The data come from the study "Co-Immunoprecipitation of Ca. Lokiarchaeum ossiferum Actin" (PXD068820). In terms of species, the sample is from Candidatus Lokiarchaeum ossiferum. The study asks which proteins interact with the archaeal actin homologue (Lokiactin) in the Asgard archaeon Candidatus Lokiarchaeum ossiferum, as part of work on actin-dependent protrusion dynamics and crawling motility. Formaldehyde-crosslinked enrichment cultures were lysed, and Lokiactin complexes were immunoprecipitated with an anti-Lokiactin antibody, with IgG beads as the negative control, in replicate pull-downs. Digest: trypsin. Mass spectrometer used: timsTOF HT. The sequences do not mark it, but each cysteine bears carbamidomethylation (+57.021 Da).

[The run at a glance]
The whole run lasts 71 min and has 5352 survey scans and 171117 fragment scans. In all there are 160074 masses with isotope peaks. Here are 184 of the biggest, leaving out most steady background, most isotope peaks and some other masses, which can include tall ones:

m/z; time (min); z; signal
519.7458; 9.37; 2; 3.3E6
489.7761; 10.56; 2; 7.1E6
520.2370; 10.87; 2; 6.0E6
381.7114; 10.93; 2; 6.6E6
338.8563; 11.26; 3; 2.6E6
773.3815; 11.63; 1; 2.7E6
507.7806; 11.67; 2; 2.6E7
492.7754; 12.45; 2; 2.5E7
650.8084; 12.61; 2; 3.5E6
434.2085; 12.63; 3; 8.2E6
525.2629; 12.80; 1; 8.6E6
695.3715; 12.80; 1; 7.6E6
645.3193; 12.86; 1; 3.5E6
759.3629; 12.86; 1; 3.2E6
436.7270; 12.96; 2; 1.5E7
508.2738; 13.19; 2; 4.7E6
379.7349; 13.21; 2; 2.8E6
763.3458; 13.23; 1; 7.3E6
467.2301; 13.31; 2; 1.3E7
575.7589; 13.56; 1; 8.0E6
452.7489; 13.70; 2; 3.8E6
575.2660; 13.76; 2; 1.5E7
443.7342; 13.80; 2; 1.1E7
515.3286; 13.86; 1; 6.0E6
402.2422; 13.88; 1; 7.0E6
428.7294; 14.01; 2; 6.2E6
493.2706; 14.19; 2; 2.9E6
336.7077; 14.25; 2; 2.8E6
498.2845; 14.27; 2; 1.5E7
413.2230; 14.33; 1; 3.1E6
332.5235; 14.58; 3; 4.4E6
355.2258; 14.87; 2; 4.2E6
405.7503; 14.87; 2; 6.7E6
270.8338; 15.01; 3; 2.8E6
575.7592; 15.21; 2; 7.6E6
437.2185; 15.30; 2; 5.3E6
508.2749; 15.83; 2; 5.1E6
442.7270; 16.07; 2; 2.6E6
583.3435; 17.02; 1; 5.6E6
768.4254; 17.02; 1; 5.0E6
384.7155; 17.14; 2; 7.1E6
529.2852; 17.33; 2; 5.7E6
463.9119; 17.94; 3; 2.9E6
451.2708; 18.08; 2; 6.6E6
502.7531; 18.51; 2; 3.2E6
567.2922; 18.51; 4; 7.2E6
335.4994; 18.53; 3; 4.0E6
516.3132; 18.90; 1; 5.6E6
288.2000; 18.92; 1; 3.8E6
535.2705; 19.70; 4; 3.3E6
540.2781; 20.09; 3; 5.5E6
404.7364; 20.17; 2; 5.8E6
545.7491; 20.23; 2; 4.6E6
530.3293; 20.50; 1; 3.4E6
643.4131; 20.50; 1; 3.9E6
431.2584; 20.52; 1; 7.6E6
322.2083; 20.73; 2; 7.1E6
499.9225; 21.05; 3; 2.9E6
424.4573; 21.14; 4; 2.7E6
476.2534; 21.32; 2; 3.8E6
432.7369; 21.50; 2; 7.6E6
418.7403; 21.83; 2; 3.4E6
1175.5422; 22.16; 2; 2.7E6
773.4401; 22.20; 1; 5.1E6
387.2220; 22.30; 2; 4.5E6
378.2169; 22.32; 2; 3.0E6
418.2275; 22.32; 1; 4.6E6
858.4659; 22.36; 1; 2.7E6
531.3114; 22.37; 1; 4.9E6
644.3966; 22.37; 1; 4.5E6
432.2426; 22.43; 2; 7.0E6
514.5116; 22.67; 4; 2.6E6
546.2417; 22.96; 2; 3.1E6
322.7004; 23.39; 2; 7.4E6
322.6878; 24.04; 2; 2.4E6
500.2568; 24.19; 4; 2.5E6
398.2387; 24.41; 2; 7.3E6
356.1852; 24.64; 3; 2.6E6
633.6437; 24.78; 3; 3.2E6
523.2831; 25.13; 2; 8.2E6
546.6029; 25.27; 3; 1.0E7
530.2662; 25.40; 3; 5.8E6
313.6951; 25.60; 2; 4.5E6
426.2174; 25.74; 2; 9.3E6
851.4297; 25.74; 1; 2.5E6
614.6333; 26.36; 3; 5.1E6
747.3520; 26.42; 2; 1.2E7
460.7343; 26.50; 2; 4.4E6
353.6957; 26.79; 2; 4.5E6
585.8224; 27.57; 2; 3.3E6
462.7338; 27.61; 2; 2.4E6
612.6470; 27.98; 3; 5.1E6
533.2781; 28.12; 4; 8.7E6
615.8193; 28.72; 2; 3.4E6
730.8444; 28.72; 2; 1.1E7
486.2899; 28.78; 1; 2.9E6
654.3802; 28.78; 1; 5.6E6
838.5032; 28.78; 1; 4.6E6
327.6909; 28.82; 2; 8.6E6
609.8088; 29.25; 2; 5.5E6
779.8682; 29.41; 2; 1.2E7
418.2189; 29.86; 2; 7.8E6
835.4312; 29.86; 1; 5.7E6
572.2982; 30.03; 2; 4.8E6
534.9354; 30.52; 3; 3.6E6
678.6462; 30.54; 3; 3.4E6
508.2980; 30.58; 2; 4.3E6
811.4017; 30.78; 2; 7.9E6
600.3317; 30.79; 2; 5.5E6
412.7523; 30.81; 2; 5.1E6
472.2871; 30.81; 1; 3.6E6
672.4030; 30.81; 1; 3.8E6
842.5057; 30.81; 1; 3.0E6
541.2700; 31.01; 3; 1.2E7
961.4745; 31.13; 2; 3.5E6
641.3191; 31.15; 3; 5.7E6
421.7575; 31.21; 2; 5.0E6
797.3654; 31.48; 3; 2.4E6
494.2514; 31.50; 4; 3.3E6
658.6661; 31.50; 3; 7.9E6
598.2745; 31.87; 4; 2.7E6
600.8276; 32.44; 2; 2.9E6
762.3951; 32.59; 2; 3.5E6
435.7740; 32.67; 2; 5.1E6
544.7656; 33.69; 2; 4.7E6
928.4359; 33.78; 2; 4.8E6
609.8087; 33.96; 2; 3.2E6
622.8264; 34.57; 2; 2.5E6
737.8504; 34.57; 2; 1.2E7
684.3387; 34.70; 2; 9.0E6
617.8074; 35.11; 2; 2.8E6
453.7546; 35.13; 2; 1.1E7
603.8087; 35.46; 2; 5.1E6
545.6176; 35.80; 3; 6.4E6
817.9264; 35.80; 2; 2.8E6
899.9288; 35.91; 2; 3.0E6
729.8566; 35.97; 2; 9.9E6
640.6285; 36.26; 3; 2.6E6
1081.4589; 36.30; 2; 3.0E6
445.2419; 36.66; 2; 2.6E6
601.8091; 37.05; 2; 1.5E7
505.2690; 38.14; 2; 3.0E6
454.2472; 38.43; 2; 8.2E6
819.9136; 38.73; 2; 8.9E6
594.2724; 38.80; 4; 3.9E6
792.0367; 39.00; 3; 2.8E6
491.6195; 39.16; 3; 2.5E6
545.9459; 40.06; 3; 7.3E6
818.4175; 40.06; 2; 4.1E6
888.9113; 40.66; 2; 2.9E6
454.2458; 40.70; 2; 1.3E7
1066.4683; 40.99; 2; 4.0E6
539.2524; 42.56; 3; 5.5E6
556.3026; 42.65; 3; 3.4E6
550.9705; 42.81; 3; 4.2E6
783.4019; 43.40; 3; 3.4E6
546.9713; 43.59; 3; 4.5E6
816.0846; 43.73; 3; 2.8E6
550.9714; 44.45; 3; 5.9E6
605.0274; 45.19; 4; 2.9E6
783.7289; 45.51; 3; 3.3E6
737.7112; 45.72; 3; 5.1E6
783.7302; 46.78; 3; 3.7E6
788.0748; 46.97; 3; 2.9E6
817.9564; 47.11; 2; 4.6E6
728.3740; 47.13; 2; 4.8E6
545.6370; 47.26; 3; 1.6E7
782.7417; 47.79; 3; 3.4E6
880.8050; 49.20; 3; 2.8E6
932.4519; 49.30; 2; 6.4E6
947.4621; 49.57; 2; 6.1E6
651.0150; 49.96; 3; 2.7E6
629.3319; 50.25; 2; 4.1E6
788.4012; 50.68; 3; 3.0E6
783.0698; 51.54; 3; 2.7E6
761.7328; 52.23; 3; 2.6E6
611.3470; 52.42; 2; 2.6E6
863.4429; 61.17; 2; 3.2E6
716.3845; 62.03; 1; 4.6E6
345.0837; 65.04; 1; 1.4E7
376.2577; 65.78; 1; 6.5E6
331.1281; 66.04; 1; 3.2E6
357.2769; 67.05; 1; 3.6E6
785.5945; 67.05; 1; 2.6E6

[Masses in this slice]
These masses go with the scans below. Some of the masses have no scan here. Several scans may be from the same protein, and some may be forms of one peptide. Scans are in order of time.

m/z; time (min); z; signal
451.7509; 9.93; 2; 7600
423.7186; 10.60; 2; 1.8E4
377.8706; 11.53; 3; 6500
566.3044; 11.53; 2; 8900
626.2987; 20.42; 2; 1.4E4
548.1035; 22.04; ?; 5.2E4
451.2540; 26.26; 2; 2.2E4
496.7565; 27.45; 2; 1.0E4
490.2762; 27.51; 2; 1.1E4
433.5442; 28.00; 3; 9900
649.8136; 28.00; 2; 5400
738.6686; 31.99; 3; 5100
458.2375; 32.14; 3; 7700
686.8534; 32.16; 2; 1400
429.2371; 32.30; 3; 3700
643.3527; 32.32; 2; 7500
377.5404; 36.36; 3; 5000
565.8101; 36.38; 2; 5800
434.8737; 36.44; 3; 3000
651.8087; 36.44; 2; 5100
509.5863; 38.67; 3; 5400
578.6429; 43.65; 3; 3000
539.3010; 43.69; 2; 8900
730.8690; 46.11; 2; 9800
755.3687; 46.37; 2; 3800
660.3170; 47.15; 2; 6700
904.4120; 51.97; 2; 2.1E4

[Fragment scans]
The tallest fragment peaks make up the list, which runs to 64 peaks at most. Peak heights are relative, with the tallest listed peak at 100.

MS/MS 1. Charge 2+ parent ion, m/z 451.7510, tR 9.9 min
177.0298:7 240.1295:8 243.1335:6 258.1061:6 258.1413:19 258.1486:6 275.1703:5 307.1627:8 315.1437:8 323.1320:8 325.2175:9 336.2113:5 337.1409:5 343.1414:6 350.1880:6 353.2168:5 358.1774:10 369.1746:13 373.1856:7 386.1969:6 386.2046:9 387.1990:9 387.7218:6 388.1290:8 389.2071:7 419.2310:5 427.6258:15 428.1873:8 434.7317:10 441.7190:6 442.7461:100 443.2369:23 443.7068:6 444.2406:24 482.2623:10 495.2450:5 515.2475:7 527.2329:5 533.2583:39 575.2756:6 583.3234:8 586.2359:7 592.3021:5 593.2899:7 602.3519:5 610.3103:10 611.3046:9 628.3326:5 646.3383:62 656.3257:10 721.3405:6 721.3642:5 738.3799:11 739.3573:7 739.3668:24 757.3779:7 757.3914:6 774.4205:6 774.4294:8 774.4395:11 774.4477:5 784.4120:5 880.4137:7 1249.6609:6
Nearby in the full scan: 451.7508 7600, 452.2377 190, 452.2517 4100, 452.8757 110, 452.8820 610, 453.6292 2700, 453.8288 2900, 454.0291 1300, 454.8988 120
Peak labels: y2 +QK (275.17), y4 +EE (533.26), y5 +L (646.34), y6 +K (774.44), y6^2 (387.72), b5 (628.33), y2-17 (258.14), y3-18 (386.20), y4-18 (515.25), b3-17 (353.22), b4-17 (482.26), b5-18 (610.31), b5-17 (611.30), b6-18 (738.38), b6-17 (739.37), prec-18^2 (442.75), prec-17^2 (443.24), int. LE (243.13)
Leading candidate: QKLEEQK - fairly confident, 95%

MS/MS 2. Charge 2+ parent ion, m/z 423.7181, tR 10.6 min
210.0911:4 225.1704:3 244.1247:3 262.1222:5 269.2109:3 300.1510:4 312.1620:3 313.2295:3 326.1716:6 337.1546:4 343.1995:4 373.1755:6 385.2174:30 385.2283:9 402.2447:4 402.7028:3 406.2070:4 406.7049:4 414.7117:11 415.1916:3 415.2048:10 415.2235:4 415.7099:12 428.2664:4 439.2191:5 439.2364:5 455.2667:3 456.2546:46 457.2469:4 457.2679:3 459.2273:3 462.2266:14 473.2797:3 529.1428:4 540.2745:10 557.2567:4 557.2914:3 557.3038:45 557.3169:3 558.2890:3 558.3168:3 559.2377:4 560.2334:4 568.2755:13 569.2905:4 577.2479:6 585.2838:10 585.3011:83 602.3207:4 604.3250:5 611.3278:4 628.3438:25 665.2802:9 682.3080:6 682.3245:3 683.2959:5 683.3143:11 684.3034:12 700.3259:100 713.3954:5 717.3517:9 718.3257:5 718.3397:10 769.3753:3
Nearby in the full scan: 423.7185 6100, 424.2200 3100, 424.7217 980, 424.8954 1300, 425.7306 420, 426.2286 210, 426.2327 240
Peak labels: y4 (462.23), y5 +D (577.25), b3 +RID (385.22), b4 +A (456.25), b5 +E (585.30), b6 +D (700.33), y2-18 (244.12), y3-18 (373.18), y5-18 (559.24), y6-17^2 (337.15), b4-17 (439.24), b5-17 (568.28), b6-18 (682.31), b6-17 (683.30), a5 (557.30), prec-18^2 (414.71), prec-17^2 (415.20)
Leading candidate: RIDAEDK - confident, 98%

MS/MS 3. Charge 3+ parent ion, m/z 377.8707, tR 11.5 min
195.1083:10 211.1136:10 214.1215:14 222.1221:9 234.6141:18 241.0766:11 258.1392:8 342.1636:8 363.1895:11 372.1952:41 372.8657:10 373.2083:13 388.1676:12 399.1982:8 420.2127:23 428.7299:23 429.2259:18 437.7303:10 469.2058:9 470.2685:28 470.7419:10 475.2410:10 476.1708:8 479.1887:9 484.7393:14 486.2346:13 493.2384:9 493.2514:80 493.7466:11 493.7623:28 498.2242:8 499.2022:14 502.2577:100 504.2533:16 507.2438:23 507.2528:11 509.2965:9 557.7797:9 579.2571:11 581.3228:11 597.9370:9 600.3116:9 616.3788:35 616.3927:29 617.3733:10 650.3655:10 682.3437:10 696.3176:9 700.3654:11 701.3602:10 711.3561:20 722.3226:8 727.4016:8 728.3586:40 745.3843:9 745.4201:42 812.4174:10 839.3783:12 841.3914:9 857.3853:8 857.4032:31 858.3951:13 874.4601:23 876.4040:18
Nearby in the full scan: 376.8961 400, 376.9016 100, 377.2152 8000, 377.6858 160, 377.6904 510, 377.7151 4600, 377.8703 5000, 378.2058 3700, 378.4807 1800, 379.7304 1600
Peak labels: y5 (616.38), y6 +E (745.42), y6^2 (373.21), y7 +E (874.46), y7^2 (437.73), y8^2 +E (502.26), b7^2 (428.73), b8^2 +E (493.25), y6-18 (727.40), y7-17^2 (429.23), y8-17^2 (493.75), b4-18 (498.22), b4-17 (499.20), b7-17^2 (420.21), b8-17^2 (484.74), int. EARL (470.27), int. EEAR (486.23)
Leading candidate: KEEEARLEK - confident, 99%

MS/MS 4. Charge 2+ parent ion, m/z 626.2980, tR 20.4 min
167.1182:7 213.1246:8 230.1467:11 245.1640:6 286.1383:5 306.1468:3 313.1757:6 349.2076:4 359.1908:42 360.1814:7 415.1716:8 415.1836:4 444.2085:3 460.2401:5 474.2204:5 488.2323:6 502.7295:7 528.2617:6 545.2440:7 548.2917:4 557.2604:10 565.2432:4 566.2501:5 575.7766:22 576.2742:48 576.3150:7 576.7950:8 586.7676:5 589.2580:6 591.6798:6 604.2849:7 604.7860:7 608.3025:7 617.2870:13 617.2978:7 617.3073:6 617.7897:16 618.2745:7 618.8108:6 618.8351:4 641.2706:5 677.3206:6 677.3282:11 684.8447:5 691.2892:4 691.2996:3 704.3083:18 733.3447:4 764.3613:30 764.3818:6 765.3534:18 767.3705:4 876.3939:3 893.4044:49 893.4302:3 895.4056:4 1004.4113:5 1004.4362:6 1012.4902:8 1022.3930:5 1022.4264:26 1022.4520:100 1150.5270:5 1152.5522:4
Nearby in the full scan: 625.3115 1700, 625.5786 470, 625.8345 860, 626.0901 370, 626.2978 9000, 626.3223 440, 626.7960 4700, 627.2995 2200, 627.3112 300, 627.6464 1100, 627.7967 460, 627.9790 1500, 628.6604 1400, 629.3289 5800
Peak labels: y4 (548.29), y5 +E (677.33), y6 +S (764.36), y7 +E (893.40), y8 +E (1022.45), y9 +K (1150.53), y9^2 (575.78), b2 +TK (230.15), b3 +E (359.19), b4 +E (488.23), b6 +SE (704.31), y7-17 (876.39), y8-18 (1004.44), y8-18^2 (502.73), b2-17 (213.12), b5-18 (557.26), a4 (460.24), prec-18^2 (617.30), prec-17^2 (617.79), int. KEES (474.22)
Leading candidate: TKEESEMLER - confident, 99%

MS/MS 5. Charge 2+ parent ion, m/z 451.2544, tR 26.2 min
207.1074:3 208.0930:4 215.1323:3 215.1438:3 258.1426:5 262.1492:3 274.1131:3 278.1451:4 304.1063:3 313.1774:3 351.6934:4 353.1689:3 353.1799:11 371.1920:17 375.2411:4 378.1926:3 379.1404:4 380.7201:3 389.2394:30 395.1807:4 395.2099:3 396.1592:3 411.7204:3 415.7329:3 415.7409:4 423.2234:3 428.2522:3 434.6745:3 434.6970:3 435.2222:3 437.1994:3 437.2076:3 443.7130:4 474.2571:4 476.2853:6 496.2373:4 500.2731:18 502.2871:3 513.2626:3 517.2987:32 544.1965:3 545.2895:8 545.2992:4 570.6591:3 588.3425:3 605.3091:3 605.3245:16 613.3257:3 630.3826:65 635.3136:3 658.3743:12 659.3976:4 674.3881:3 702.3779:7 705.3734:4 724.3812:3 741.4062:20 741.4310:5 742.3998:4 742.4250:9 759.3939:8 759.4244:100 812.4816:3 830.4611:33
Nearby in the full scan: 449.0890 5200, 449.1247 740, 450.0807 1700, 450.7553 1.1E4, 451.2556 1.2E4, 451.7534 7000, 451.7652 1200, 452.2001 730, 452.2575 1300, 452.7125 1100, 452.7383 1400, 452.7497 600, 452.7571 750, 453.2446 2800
Peak labels: y3 +IEK (389.24), y4 +Q (517.30), y5 +L (630.38), y6 +E (759.42), y7 +A (830.46), y7^2 (415.73), b5 (513.26), y2-18 (258.14), y4-17 (500.27), y6-17 (742.40), b5-17 (496.24), int. ELQ-18 (353.18), int. ELQ (371.19)
Leading candidate: AAELQIEK - confident, 99%

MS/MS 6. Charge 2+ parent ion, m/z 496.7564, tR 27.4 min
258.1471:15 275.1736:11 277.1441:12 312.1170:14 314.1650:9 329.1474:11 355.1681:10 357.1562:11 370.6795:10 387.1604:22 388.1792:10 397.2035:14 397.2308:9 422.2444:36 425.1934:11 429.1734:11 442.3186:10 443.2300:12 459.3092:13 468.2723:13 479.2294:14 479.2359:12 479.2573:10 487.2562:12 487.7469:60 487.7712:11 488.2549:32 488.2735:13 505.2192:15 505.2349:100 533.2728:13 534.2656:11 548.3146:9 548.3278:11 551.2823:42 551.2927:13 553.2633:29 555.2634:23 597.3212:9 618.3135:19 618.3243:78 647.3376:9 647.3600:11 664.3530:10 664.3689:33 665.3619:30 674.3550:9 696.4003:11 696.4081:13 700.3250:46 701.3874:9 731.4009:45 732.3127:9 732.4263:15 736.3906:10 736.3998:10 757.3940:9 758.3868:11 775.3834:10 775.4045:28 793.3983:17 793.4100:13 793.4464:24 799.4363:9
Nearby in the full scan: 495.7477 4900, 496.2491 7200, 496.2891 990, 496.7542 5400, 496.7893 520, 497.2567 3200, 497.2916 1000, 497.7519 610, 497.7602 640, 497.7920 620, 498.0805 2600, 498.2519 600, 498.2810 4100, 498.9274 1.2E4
Peak labels: y2 +QK (275.17), y3 +F (422.24), y4 +E (551.28), y5 +I (664.37), y6 +E (793.41), y6^2 (397.20), b3 +QAE (329.15), y2-17 (258.15), y4-18 (533.27), y4-17 (534.27), y5-17 (647.34), y6-18 (775.40), b3-17 (312.12), b5-18 (553.26), b6-18 (700.33), prec-18^2 (487.75)
Leading candidate: QAEIEFQK - confident, 98%

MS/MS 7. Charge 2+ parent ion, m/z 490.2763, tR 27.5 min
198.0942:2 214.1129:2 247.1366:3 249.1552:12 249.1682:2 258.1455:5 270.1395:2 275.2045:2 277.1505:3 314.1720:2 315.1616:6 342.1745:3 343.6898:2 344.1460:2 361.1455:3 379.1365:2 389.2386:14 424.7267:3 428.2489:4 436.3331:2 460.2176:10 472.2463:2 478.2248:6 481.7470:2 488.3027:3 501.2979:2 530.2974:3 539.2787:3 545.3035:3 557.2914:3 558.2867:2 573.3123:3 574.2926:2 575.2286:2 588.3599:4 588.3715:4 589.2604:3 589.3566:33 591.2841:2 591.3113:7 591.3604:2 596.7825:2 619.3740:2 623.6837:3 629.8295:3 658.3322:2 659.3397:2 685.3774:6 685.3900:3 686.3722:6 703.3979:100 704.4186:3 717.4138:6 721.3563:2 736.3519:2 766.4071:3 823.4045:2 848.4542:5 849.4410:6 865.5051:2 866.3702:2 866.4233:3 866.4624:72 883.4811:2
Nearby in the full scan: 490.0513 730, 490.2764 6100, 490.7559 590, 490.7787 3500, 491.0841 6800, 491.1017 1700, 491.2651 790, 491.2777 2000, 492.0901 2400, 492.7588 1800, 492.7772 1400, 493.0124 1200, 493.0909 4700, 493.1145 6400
Peak labels: y3 +IEK (389.24), y4 +V (488.30), y5 +T (589.36), y6 +N (703.40), y7 +Y (866.46), b2 +IY (277.15), b5 +NTV (591.31), y2-18 (258.15), y6-18 (685.39), y6-17 (686.37), y6-17^2 (343.69), y7-18 (848.45), y7-17 (849.44), y7-18^2 (424.73), b5-18 (573.31), b5-17 (574.29), a2 (249.16), int. NTVI (428.25), int. YNTV (478.22)
Leading candidate: IYNTVIEK - confident, 99%

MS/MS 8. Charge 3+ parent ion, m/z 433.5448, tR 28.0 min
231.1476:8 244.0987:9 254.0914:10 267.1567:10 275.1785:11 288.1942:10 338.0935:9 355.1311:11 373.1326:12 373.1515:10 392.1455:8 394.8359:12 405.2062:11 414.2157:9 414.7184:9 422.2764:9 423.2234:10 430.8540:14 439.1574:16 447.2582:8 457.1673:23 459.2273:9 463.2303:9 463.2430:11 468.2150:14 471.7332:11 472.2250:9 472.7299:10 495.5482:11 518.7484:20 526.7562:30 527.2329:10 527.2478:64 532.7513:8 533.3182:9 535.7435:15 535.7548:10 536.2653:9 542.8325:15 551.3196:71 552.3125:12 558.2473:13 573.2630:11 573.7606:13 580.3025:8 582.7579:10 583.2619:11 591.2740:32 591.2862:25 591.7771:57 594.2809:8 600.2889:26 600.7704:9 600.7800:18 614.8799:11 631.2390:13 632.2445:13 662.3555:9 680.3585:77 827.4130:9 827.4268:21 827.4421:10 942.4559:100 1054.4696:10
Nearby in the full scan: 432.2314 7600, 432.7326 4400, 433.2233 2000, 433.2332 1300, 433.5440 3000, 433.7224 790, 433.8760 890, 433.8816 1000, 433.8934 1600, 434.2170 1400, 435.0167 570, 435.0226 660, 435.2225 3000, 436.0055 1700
Peak labels: y3 +FKK (422.28), y4 +E (551.32), y5 +E (680.36), y6 +F (827.43), y6^2 (414.22), y7 +D (942.46), y7^2 (471.73), y8^2 +Q (535.75), y9^2 +E (600.29), y4-18 (533.32), y4-18^2 (267.16), y5-18 (662.36), y6-18^2 (405.21), y8-18^2 (526.76), y8-17^2 (527.25), y9-18^2 (591.27), y9-17^2 (591.78), int. EQD (373.13), int. DFE (392.15), y6^2 isotope (414.72)
Leading candidate: VEQDFEEFKK - confident, 99%

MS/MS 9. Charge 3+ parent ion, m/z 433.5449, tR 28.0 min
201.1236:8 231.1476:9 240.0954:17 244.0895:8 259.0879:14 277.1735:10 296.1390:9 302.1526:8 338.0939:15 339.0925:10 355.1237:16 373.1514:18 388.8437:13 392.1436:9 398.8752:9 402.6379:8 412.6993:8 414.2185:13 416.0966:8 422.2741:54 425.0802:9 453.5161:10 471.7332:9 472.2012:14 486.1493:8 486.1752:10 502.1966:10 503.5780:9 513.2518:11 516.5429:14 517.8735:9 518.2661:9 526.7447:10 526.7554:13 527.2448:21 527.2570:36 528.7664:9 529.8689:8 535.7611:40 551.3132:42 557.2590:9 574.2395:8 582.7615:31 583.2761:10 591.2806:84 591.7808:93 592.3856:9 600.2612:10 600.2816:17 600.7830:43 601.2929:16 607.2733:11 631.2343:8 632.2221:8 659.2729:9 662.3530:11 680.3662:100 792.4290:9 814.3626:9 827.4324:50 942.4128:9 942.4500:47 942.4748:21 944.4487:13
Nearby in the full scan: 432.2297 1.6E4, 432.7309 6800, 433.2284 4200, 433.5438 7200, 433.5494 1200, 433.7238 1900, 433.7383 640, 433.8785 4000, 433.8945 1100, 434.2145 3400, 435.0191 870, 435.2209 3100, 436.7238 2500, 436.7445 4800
Same precursor as scan 8 and at about the same time. Shared peaks include scan 8's y4, y5, y6, y6^2, y7, y7^2, y8^2 and y9^2.
Peak labels: y3 +FKK (422.27), y4 +E (551.31), y5 +E (680.37), y6 +F (827.43), y6^2 (414.22), y7 +D (942.45), y7^2 (471.73), y8^2 +Q (535.76), y9^2 +E (600.28), b4 (472.20), y5-18 (662.35), y8-18^2 (526.76), y8-17^2 (527.24), y9-18^2 (591.28), y9-17^2 (591.78), a2 (201.12), int. DFE (392.14)
Leading candidate: VEQDFEEFKK - confident, 99%

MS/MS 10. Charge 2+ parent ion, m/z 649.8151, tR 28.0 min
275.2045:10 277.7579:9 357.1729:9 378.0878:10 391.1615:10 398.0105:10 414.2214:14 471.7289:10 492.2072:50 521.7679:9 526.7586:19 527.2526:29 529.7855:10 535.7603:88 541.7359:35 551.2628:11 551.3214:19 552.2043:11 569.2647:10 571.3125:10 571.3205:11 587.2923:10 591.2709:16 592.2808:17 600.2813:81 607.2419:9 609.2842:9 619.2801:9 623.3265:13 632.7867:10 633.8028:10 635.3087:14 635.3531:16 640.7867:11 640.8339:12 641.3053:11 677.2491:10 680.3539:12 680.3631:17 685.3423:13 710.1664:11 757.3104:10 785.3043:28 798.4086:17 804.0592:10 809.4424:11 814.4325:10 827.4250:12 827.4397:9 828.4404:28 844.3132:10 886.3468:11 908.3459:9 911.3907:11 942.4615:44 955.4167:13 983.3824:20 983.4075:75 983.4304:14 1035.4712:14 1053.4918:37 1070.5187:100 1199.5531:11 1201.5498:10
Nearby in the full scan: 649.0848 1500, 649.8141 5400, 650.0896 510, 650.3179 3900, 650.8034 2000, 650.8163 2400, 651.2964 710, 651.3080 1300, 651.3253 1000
Same neutral mass as scan 9, at another charge and at about the same time. The peaks in common include scan 9's y4, y5, y6, y6^2, y7, y7^2, y8^2 and y9^2.
Peak labels: y2 +KK (275.20), y4 +EF (551.32), y5 +E (680.36), y6 +F (827.43), y6^2 (414.22), y7 +D (942.46), y7^2 (471.73), y8 +Q (1070.52), y8^2 (535.76), y9 +E (1199.55), y9^2 (600.28), b3 +VEQ (357.17), b5 +DF (619.28), y8-17 (1053.49), y8-18^2 (526.76), y8-17^2 (527.25), y9-18^2 (591.27), prec-17^2 (641.31), int. QDF (391.16)
Leading candidate: VEQDFEEFKK - confident, 99%

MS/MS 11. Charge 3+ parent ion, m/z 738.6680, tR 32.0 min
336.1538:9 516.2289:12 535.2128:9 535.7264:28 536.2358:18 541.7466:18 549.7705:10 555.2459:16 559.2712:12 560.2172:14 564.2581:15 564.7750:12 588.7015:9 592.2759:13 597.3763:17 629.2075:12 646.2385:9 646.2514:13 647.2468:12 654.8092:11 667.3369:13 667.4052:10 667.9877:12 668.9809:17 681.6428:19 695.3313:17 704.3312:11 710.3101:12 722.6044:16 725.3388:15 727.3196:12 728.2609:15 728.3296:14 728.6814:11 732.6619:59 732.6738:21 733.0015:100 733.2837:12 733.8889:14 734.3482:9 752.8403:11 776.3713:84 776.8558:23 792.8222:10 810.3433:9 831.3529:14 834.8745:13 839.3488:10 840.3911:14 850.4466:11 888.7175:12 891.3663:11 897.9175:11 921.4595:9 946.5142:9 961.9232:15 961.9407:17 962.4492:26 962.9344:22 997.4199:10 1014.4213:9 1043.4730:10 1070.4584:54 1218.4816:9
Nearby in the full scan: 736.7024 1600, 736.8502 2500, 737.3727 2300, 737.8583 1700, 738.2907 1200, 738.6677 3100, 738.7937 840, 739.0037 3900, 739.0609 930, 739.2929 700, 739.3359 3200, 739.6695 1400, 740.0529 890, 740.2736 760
Peak labels: y5 (695.33), y6 +D (810.34), y8 +PY (1070.46), y8^2 (535.73), y9^2 +I (592.28), y12^2 +PDR (776.37), y13^2 +Q (840.39), y15^2 +EN (961.94), y16^2 +Y (1043.47), b4 (535.21), b8^2 (516.23), b5-17 (646.25), b8-17 (1014.42), b9-17^2 (564.26), b13-18^2 (831.35), b15-17^2 (961.92), prec-18^3 (732.66), prec-17^3 (733.00), y15^2 isotope (962.45)
Leading candidate: QYENQPDRIPYDCPYQK - confident, 99%

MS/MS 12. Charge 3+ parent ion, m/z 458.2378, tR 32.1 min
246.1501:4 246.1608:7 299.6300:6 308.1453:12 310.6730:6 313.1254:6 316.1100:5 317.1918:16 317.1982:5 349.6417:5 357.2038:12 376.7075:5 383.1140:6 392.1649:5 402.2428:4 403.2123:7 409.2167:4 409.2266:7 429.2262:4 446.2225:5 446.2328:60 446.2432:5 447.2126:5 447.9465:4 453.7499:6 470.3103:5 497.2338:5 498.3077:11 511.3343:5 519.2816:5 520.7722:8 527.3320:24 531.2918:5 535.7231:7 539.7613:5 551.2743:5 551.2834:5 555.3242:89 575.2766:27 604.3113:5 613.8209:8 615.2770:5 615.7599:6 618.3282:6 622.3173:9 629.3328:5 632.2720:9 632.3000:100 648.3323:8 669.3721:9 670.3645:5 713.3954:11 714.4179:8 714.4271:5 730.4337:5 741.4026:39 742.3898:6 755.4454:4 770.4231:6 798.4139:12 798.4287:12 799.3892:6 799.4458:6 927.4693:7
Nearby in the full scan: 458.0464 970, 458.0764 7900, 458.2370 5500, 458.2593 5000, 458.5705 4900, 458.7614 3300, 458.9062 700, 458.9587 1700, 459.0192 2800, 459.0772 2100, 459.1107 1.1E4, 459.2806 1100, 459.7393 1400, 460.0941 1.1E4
Peak labels: y2 +AR (246.16), y3 +A (317.19), y4 +E (446.23), y5 +E (575.28), y6 +G (632.30), b4 (498.31), b5 +G (555.32), b6 +W (741.40), b7 +G (798.43), b8 +E (927.47), y6-17 (615.28), y6-17^2 (308.15), a4 (470.31), a5 (527.33)
Leading candidate: LRDIGWGEEAAR - confident, 99%

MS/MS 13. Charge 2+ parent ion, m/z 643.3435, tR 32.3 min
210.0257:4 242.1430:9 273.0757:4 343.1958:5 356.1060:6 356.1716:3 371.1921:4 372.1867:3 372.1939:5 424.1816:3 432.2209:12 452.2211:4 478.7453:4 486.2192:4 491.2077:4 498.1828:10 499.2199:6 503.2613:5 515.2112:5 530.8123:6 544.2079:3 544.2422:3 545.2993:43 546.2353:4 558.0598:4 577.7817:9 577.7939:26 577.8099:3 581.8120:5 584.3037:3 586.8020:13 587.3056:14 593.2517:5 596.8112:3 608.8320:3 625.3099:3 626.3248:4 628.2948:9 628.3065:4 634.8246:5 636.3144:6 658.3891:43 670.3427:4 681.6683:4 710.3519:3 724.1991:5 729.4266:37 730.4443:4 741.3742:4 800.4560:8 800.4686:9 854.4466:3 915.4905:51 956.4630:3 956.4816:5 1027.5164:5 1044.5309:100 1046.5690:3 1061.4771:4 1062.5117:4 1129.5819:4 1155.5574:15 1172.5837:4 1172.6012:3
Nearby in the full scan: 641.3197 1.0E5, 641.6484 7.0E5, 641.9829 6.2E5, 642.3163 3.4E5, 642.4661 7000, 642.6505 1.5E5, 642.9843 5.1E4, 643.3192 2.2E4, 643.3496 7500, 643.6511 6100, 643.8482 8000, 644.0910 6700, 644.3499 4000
Peak labels: y3 +EQR (432.22), y4 +I (545.30), y5 +L (658.39), y6 +A (729.43), y7 +A (800.47), y8 +D (915.49), y9 +E (1044.53), y10 +Q (1172.58), y10^2 (586.80), b3 +IQE (371.19), b4 +D (486.22), b6 +AA (628.29), b7 +L (741.37), y10-17 (1155.56), y10-18^2 (577.79), a3 (343.20), prec-17^2 (634.82), y10^2 isotope (587.31)
Leading candidate: IQEDAALIEQR - confident, 99%

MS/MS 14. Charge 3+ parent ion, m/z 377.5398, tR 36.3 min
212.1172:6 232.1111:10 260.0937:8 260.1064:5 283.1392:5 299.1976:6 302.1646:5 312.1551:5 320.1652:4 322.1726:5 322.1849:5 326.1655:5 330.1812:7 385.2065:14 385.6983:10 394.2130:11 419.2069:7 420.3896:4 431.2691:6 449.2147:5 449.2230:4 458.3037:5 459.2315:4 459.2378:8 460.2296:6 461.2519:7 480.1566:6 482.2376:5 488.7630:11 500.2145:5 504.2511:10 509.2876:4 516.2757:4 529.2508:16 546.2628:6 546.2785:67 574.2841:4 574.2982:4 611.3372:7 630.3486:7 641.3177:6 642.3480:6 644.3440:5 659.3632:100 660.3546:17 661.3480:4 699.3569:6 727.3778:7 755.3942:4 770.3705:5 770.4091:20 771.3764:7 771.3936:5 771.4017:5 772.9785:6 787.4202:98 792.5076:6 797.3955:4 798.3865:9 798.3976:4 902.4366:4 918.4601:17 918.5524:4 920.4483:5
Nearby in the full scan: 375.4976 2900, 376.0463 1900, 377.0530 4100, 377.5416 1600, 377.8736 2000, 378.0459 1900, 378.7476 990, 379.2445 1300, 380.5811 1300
Peak labels: y2 +FR (322.18), y4 +SH (546.28), y5 +I (659.36), y5^2 (330.18), y6 +Q (787.42), y6^2 (394.21), y7 +M (918.46), y8^2 +L (516.28), y4-17 (529.25), y6-18^2 (385.21), y6-17^2 (385.70), int. MQ-28 (232.11), int. MQ (260.11)
Leading candidate: VLMQISHFR - confident, 99%

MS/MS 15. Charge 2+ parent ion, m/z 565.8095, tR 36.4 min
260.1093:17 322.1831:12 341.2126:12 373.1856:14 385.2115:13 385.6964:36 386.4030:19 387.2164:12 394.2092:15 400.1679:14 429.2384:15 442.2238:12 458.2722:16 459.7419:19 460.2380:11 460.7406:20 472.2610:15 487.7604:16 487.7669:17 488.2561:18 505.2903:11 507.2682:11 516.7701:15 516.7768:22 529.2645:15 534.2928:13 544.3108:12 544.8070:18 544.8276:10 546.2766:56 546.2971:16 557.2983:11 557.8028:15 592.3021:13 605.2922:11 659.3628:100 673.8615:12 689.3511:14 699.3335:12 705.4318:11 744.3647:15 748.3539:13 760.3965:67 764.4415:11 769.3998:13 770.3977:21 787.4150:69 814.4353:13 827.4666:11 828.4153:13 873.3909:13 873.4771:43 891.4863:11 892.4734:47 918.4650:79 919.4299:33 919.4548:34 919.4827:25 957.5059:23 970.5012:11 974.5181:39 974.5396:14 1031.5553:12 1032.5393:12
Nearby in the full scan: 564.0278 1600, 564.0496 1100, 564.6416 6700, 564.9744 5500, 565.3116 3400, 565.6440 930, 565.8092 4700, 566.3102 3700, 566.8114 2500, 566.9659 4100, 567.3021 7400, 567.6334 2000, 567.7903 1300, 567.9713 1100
The same neutral mass as scan 14, at another charge and at about the same time. Shared peaks include scan 14's y2, y4, y5, y6, y6^2 and y7.
Peak labels: y2 +FR (322.18), y4 +SH (546.28), y5 +I (659.36), y6 +Q (787.42), y6^2 (394.21), y7 +M (918.47), y7^2 (459.74), y8 +L (1031.56), b4 (472.26), y3-17 (442.22), y6-18 (769.40), y6-17 (770.40), y6-18^2 (385.21), y6-17^2 (385.70), y8-18^2 (507.27), prec-17^2 (557.30), prec-17^2 isotope (557.80)
Leading candidate: VLMQISHFR - confident, 99%

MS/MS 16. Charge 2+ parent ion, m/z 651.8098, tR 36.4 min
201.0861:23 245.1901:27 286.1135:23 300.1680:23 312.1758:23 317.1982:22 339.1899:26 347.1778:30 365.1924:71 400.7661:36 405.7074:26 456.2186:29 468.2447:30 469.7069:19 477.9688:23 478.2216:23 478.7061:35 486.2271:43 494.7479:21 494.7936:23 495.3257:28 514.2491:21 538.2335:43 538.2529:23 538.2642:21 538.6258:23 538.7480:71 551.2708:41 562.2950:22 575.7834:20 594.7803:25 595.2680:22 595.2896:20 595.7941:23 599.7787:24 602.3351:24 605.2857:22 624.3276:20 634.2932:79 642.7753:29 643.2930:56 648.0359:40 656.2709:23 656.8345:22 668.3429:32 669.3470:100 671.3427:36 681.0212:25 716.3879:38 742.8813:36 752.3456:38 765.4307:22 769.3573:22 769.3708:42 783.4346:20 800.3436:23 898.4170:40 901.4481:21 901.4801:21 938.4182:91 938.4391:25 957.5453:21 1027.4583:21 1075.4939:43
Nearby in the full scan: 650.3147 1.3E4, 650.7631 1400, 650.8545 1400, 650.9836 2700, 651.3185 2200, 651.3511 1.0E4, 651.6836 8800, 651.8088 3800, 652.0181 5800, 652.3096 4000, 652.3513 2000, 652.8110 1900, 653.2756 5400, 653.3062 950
Peak labels: y5 (605.29), y6 +F (752.35), y7 +W (938.42), y8 +H (1075.49), y8^2 (538.25), y9^2 +I (594.78), b3 +NIH (365.19), b4 +W (551.27), b6 +FA (769.37), b7 +E (898.42), b8 +E (1027.46), b3-18 (347.18), prec-17^2 (643.29)
Leading candidate: NIHWFAEEEK - confident, 99%

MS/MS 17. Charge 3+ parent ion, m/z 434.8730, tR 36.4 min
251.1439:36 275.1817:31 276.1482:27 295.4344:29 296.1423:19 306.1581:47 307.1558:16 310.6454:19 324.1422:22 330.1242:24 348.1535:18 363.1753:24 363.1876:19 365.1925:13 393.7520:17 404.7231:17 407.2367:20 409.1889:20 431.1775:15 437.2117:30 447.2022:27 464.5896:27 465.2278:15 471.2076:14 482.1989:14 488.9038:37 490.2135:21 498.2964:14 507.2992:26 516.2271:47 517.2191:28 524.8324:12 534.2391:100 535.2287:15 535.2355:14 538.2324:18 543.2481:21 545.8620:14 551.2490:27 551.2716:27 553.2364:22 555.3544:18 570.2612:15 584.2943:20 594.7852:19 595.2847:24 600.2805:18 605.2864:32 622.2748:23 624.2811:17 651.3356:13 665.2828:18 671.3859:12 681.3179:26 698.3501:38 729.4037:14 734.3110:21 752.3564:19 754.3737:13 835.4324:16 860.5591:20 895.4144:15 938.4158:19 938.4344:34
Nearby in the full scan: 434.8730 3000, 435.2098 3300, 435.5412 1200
The same neutral mass as scan 16, at another charge and at about the same time. The peaks in common include that scan's b3, b4, y5, y6, y7 and y9^2.
Peak labels: y4 (534.24), y5 +A (605.29), y6 +F (752.36), y7 +W (938.43), y9^2 +IH (594.79), b3 +NIH (365.19), b4 +W (551.27), b5 +F (698.35), y4-18 (516.23), y4-17 (517.22), b5-17 (681.32), y9^2 isotope (595.28)
Leading candidate: NIHWFAEEEK - fairly confident, 95%

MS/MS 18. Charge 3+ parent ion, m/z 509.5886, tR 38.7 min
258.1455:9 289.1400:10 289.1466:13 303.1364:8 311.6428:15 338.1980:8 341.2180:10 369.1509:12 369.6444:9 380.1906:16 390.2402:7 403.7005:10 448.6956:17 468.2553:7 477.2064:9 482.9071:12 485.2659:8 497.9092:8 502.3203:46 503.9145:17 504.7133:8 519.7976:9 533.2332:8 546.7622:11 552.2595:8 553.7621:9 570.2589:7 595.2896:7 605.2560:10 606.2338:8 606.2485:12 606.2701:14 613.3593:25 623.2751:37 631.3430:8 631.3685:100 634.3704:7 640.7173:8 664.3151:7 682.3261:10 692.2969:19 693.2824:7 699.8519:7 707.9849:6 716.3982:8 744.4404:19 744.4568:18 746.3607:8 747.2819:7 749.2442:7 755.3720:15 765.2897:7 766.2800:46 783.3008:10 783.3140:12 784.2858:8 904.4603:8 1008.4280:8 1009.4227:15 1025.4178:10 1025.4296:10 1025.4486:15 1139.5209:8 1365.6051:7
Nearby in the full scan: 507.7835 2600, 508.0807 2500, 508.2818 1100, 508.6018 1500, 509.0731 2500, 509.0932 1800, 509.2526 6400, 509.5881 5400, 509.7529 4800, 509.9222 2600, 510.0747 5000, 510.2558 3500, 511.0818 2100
Peak labels: y4 (502.32), y5 +E (631.37), y6 +L (744.46), y11^2 (699.85), b5 (623.28), b6 +C (783.31), b7^2 +L (448.70), b8 +E (1025.43), y2-18 (258.15), y5-18 (613.36), b4-17 (477.21), b5-18 (605.26), b5-17 (606.25), b5-18^2 (303.14), b6-18 (765.29), b6-17 (766.28), b8-17 (1008.43), b8-17^2 (504.71), b11-17^2 (682.33), prec-17^3 (503.91)
Leading candidate: QIHDECLELLEK - fairly confident, 90%

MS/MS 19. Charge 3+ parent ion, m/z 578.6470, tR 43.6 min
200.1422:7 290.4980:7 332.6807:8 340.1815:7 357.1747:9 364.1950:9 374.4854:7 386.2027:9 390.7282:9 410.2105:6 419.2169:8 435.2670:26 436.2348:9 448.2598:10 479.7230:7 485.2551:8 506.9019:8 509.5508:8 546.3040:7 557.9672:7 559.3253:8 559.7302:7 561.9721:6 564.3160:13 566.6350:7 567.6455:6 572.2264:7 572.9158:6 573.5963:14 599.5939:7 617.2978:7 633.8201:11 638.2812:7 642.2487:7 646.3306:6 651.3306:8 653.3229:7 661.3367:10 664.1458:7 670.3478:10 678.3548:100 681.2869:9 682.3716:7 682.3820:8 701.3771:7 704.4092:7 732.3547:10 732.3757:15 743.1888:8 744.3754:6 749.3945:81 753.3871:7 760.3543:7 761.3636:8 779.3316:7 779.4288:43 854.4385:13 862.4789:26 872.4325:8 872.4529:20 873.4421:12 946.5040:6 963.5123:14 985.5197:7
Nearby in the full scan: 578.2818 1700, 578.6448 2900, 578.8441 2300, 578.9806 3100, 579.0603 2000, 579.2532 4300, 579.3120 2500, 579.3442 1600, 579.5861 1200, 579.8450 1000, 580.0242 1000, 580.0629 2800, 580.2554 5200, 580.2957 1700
Peak labels: y3 +IFR (435.27), y4 +E (564.32), y5 +N (678.35), y6 +A (749.39), y7 +I (862.48), y8 +T (963.51), b2 +AK (200.14), b6 (670.35), b7^2 +T (386.20), b8 +T (872.45), b9 +I (985.52), y4-18 (546.30), y5-17 (661.34), y6-17 (732.38), y8-17 (946.50), b6-17 (653.32), b7-18 (753.39), b8-18 (854.44), int. NEI (357.17)
Leading candidate: AKLDNQTTIANEIFR - confident, 99%

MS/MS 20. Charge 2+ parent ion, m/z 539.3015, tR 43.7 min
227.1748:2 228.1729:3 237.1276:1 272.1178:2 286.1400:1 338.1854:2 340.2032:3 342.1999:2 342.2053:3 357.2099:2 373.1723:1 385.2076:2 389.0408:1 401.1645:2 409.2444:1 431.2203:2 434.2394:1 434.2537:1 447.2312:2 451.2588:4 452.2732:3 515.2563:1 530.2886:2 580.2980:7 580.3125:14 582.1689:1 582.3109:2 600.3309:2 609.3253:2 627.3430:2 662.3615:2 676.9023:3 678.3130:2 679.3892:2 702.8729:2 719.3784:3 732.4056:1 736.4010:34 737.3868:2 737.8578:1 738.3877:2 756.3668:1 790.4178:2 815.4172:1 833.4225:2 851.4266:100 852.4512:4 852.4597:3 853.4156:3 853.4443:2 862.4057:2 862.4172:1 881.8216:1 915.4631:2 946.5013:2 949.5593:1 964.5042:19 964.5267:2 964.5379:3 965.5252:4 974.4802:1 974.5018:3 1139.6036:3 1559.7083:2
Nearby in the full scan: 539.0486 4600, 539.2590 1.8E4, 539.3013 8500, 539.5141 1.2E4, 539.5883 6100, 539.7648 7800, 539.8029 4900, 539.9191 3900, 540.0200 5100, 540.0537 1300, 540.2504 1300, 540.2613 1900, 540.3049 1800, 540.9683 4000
Peak labels: y2 +YR (338.19), y3 +L (451.26), y4 +E (580.31), y5 +V (679.39), y6 +G (736.40), y7 +D (851.43), y8 +L (964.50), b2 +LL (227.17), b3 +D (342.20), b6 +GVE (627.34), y3-17 (434.24), y5-17 (662.36), y6-17 (719.38), y7-18 (833.42), y8-18 (946.50), b6-18 (609.33), prec-18^2 (530.29), int. LDG (286.14), int. VEL (342.21), int. LDGV (385.21), int. DGVE (401.16)
Leading candidate: LLDGVELYR - confident, 99%

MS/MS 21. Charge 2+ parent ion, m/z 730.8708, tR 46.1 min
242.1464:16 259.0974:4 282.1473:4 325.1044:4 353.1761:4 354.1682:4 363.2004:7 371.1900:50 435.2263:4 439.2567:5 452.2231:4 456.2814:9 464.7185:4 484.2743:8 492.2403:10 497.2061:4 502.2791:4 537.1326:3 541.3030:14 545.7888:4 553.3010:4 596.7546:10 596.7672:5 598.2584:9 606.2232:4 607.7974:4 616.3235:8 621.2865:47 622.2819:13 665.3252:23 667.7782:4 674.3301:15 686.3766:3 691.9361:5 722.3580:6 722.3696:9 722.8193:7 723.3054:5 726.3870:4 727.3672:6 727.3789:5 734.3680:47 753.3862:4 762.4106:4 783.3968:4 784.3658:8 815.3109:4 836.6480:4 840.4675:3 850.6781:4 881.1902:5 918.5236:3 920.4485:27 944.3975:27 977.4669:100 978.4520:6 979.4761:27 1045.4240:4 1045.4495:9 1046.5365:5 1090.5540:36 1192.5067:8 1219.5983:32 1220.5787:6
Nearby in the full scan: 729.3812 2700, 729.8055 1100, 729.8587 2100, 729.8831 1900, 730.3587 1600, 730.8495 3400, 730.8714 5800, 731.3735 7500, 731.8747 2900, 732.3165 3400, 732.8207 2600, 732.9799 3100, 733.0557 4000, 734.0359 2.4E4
Peak labels: y3 +STR (363.20), y4 +E (492.24), y5 +E (621.29), y6 +I (734.37), y7 +W (920.45), y8 +G (977.47), y9 +I (1090.55), y9^2 (545.79), y10 +E (1219.60), y11^2 +Q (674.33), b2 +LQ (242.15), b3 +E (371.19), b4 +I (484.27), b5 +G (541.30), b6 +W (727.38), b7 +I (840.47), y11-18^2 (665.33), b3-18 (353.18), b3-17 (354.17), a4 (456.28), prec-17^2 (722.36)
Leading candidate: LQEIGWIEESTR - confident, 99%

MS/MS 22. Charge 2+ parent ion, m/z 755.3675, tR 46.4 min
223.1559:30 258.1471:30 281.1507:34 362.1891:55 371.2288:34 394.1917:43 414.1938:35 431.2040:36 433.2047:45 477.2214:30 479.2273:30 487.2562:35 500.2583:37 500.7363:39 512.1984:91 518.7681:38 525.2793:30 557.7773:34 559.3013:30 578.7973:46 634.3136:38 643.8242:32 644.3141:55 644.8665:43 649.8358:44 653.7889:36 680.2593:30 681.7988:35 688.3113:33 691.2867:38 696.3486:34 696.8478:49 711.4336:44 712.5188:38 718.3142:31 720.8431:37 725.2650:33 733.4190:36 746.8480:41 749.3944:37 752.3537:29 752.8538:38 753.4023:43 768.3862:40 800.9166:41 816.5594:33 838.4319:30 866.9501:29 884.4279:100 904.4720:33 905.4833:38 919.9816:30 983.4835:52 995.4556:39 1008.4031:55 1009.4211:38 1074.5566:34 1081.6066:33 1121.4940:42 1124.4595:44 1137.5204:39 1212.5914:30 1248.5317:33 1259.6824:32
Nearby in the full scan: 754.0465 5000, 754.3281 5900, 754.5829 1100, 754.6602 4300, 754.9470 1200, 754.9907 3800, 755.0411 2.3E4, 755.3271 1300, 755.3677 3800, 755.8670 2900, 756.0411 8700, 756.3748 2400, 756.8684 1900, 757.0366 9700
Peak labels: y7 (904.47), b3 +(pyro)-QIH (362.19), b8 (1008.40), b9 +L (1121.49), y2-18 (258.15), y3-18 (371.23), y10-18^2 (634.31), prec-17^2 (746.85)
Leading candidate: (pyro)-QIHDECLELLEK - fairly confident, 90%

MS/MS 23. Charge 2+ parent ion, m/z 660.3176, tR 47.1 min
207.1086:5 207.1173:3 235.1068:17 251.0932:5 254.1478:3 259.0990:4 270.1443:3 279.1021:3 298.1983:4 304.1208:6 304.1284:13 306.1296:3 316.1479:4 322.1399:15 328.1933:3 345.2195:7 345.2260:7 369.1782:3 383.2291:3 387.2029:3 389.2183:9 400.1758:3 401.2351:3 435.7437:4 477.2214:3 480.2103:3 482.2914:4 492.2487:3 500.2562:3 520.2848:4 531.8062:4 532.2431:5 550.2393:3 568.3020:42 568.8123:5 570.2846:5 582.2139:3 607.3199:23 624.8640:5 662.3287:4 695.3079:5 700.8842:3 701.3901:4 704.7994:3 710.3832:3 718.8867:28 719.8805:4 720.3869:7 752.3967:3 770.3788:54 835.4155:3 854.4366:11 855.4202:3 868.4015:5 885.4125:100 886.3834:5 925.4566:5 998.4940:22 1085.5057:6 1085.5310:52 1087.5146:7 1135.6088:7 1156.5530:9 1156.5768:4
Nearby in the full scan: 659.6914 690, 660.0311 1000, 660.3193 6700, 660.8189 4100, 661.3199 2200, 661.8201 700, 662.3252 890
Peak labels: y3 +GIR (345.23), y5 +FD (607.32), y6 +Y (770.38), y7 +D (885.41), y8 +I (998.49), y9 +S (1085.53), y10 +A (1156.55), b2 +YA (235.11), b3 +S (322.14), y3-17 (328.19), b3-18 (304.13), b5-18 (532.24), b6-18 (695.31), int. SID (316.15)
Leading candidate: YASIDYFDGIR - confident, 99%

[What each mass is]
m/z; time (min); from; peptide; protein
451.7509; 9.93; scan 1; QKLEEQK; Tetratricopeptide repeat protein (A0ABY6HYW2)
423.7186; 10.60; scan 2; RIDAEDK; Tetratricopeptide repeat protein (A0ABY6HYW2)
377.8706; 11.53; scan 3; KEEEARLEK; Tetratricopeptide repeat protein (A0ABY6HYW2)
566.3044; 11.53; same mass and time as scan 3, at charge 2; KEEEARLEK; Tetratricopeptide repeat protein (A0ABY6HYW2)
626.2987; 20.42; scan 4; TKEESEMLER; Tetratricopeptide repeat protein (A0ABY6HYW2)
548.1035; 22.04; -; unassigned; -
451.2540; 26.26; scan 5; AAELQIEK; Tetratricopeptide repeat protein (A0ABY6HYW2)
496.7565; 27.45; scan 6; QAEIEFQK; Tetratricopeptide repeat protein (A0ABY6HYW2)
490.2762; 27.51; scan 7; IYNTVIEK; Tetratricopeptide repeat protein (A0ABY6HYW2)
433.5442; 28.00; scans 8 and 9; VEQDFEEFKK; Tetratricopeptide repeat protein (A0ABY6HYW2)
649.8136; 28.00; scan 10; VEQDFEEFKK; Tetratricopeptide repeat protein (A0ABY6HYW2)
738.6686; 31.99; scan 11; QYENQPDRIPYDCPYQK; Tetratricopeptide repeat protein (A0ABY6HYW2)
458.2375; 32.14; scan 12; LRDIGWGEEAAR; Tetratricopeptide repeat protein (A0ABY6HYW2)
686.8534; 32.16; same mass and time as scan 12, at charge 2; LRDIGWGEEAAR; Tetratricopeptide repeat protein (A0ABY6HYW2)
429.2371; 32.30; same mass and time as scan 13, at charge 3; IQEDAALIEQR; Tetratricopeptide repeat protein (A0ABY6HYW2)
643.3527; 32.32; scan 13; IQEDAALIEQR; Tetratricopeptide repeat protein (A0ABY6HYW2)
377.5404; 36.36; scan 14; VLMQISHFR; Tetratricopeptide repeat protein (A0ABY6HYW2)
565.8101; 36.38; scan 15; VLMQISHFR; Tetratricopeptide repeat protein (A0ABY6HYW2)
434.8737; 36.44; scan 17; NIHWFAEEEK; Tetratricopeptide repeat protein (A0ABY6HYW2)
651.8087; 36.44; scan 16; NIHWFAEEEK; Tetratricopeptide repeat protein (A0ABY6HYW2)
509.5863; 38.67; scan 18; QIHDECLELLEK; Tetratricopeptide repeat protein (A0ABY6HYW2)
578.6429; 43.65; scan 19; AKLDNQTTIANEIFR; Tetratricopeptide repeat protein (A0ABY6HYW2)
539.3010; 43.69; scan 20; LLDGVELYR; Tetratricopeptide repeat protein (A0ABY6HYW2)
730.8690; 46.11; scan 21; LQEIGWIEESTR; Tetratricopeptide repeat protein (A0ABY6HYW2)
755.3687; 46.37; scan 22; (pyro)-QIHDECLELLEK; Tetratricopeptide repeat protein (A0ABY6HYW2)
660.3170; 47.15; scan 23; YASIDYFDGIR; Tetratricopeptide repeat protein (A0ABY6HYW2)
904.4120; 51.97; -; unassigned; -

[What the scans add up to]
- Scans 1, 2, 3, 4, 5, 6, 7, 8, 9, 10, 11, 12, 13, 14, 15, 16, 17, 18, 19, 20, 21, 22 and 23: 18 peptides of Tetratricopeptide repeat protein (NEF87_004034, A0ABY6HYW2). These scans cover residues 1374-1388, 1427-1447, 1467-1477, 1526-1542, 1554-1565, 1594-1603, 1621-1628, 1673-1691, 1741-1747, 1750-1757, 1789-1800, 1816-1834, 1843-1852, 1865-1873 and 1885-1891 of its 2274 residues.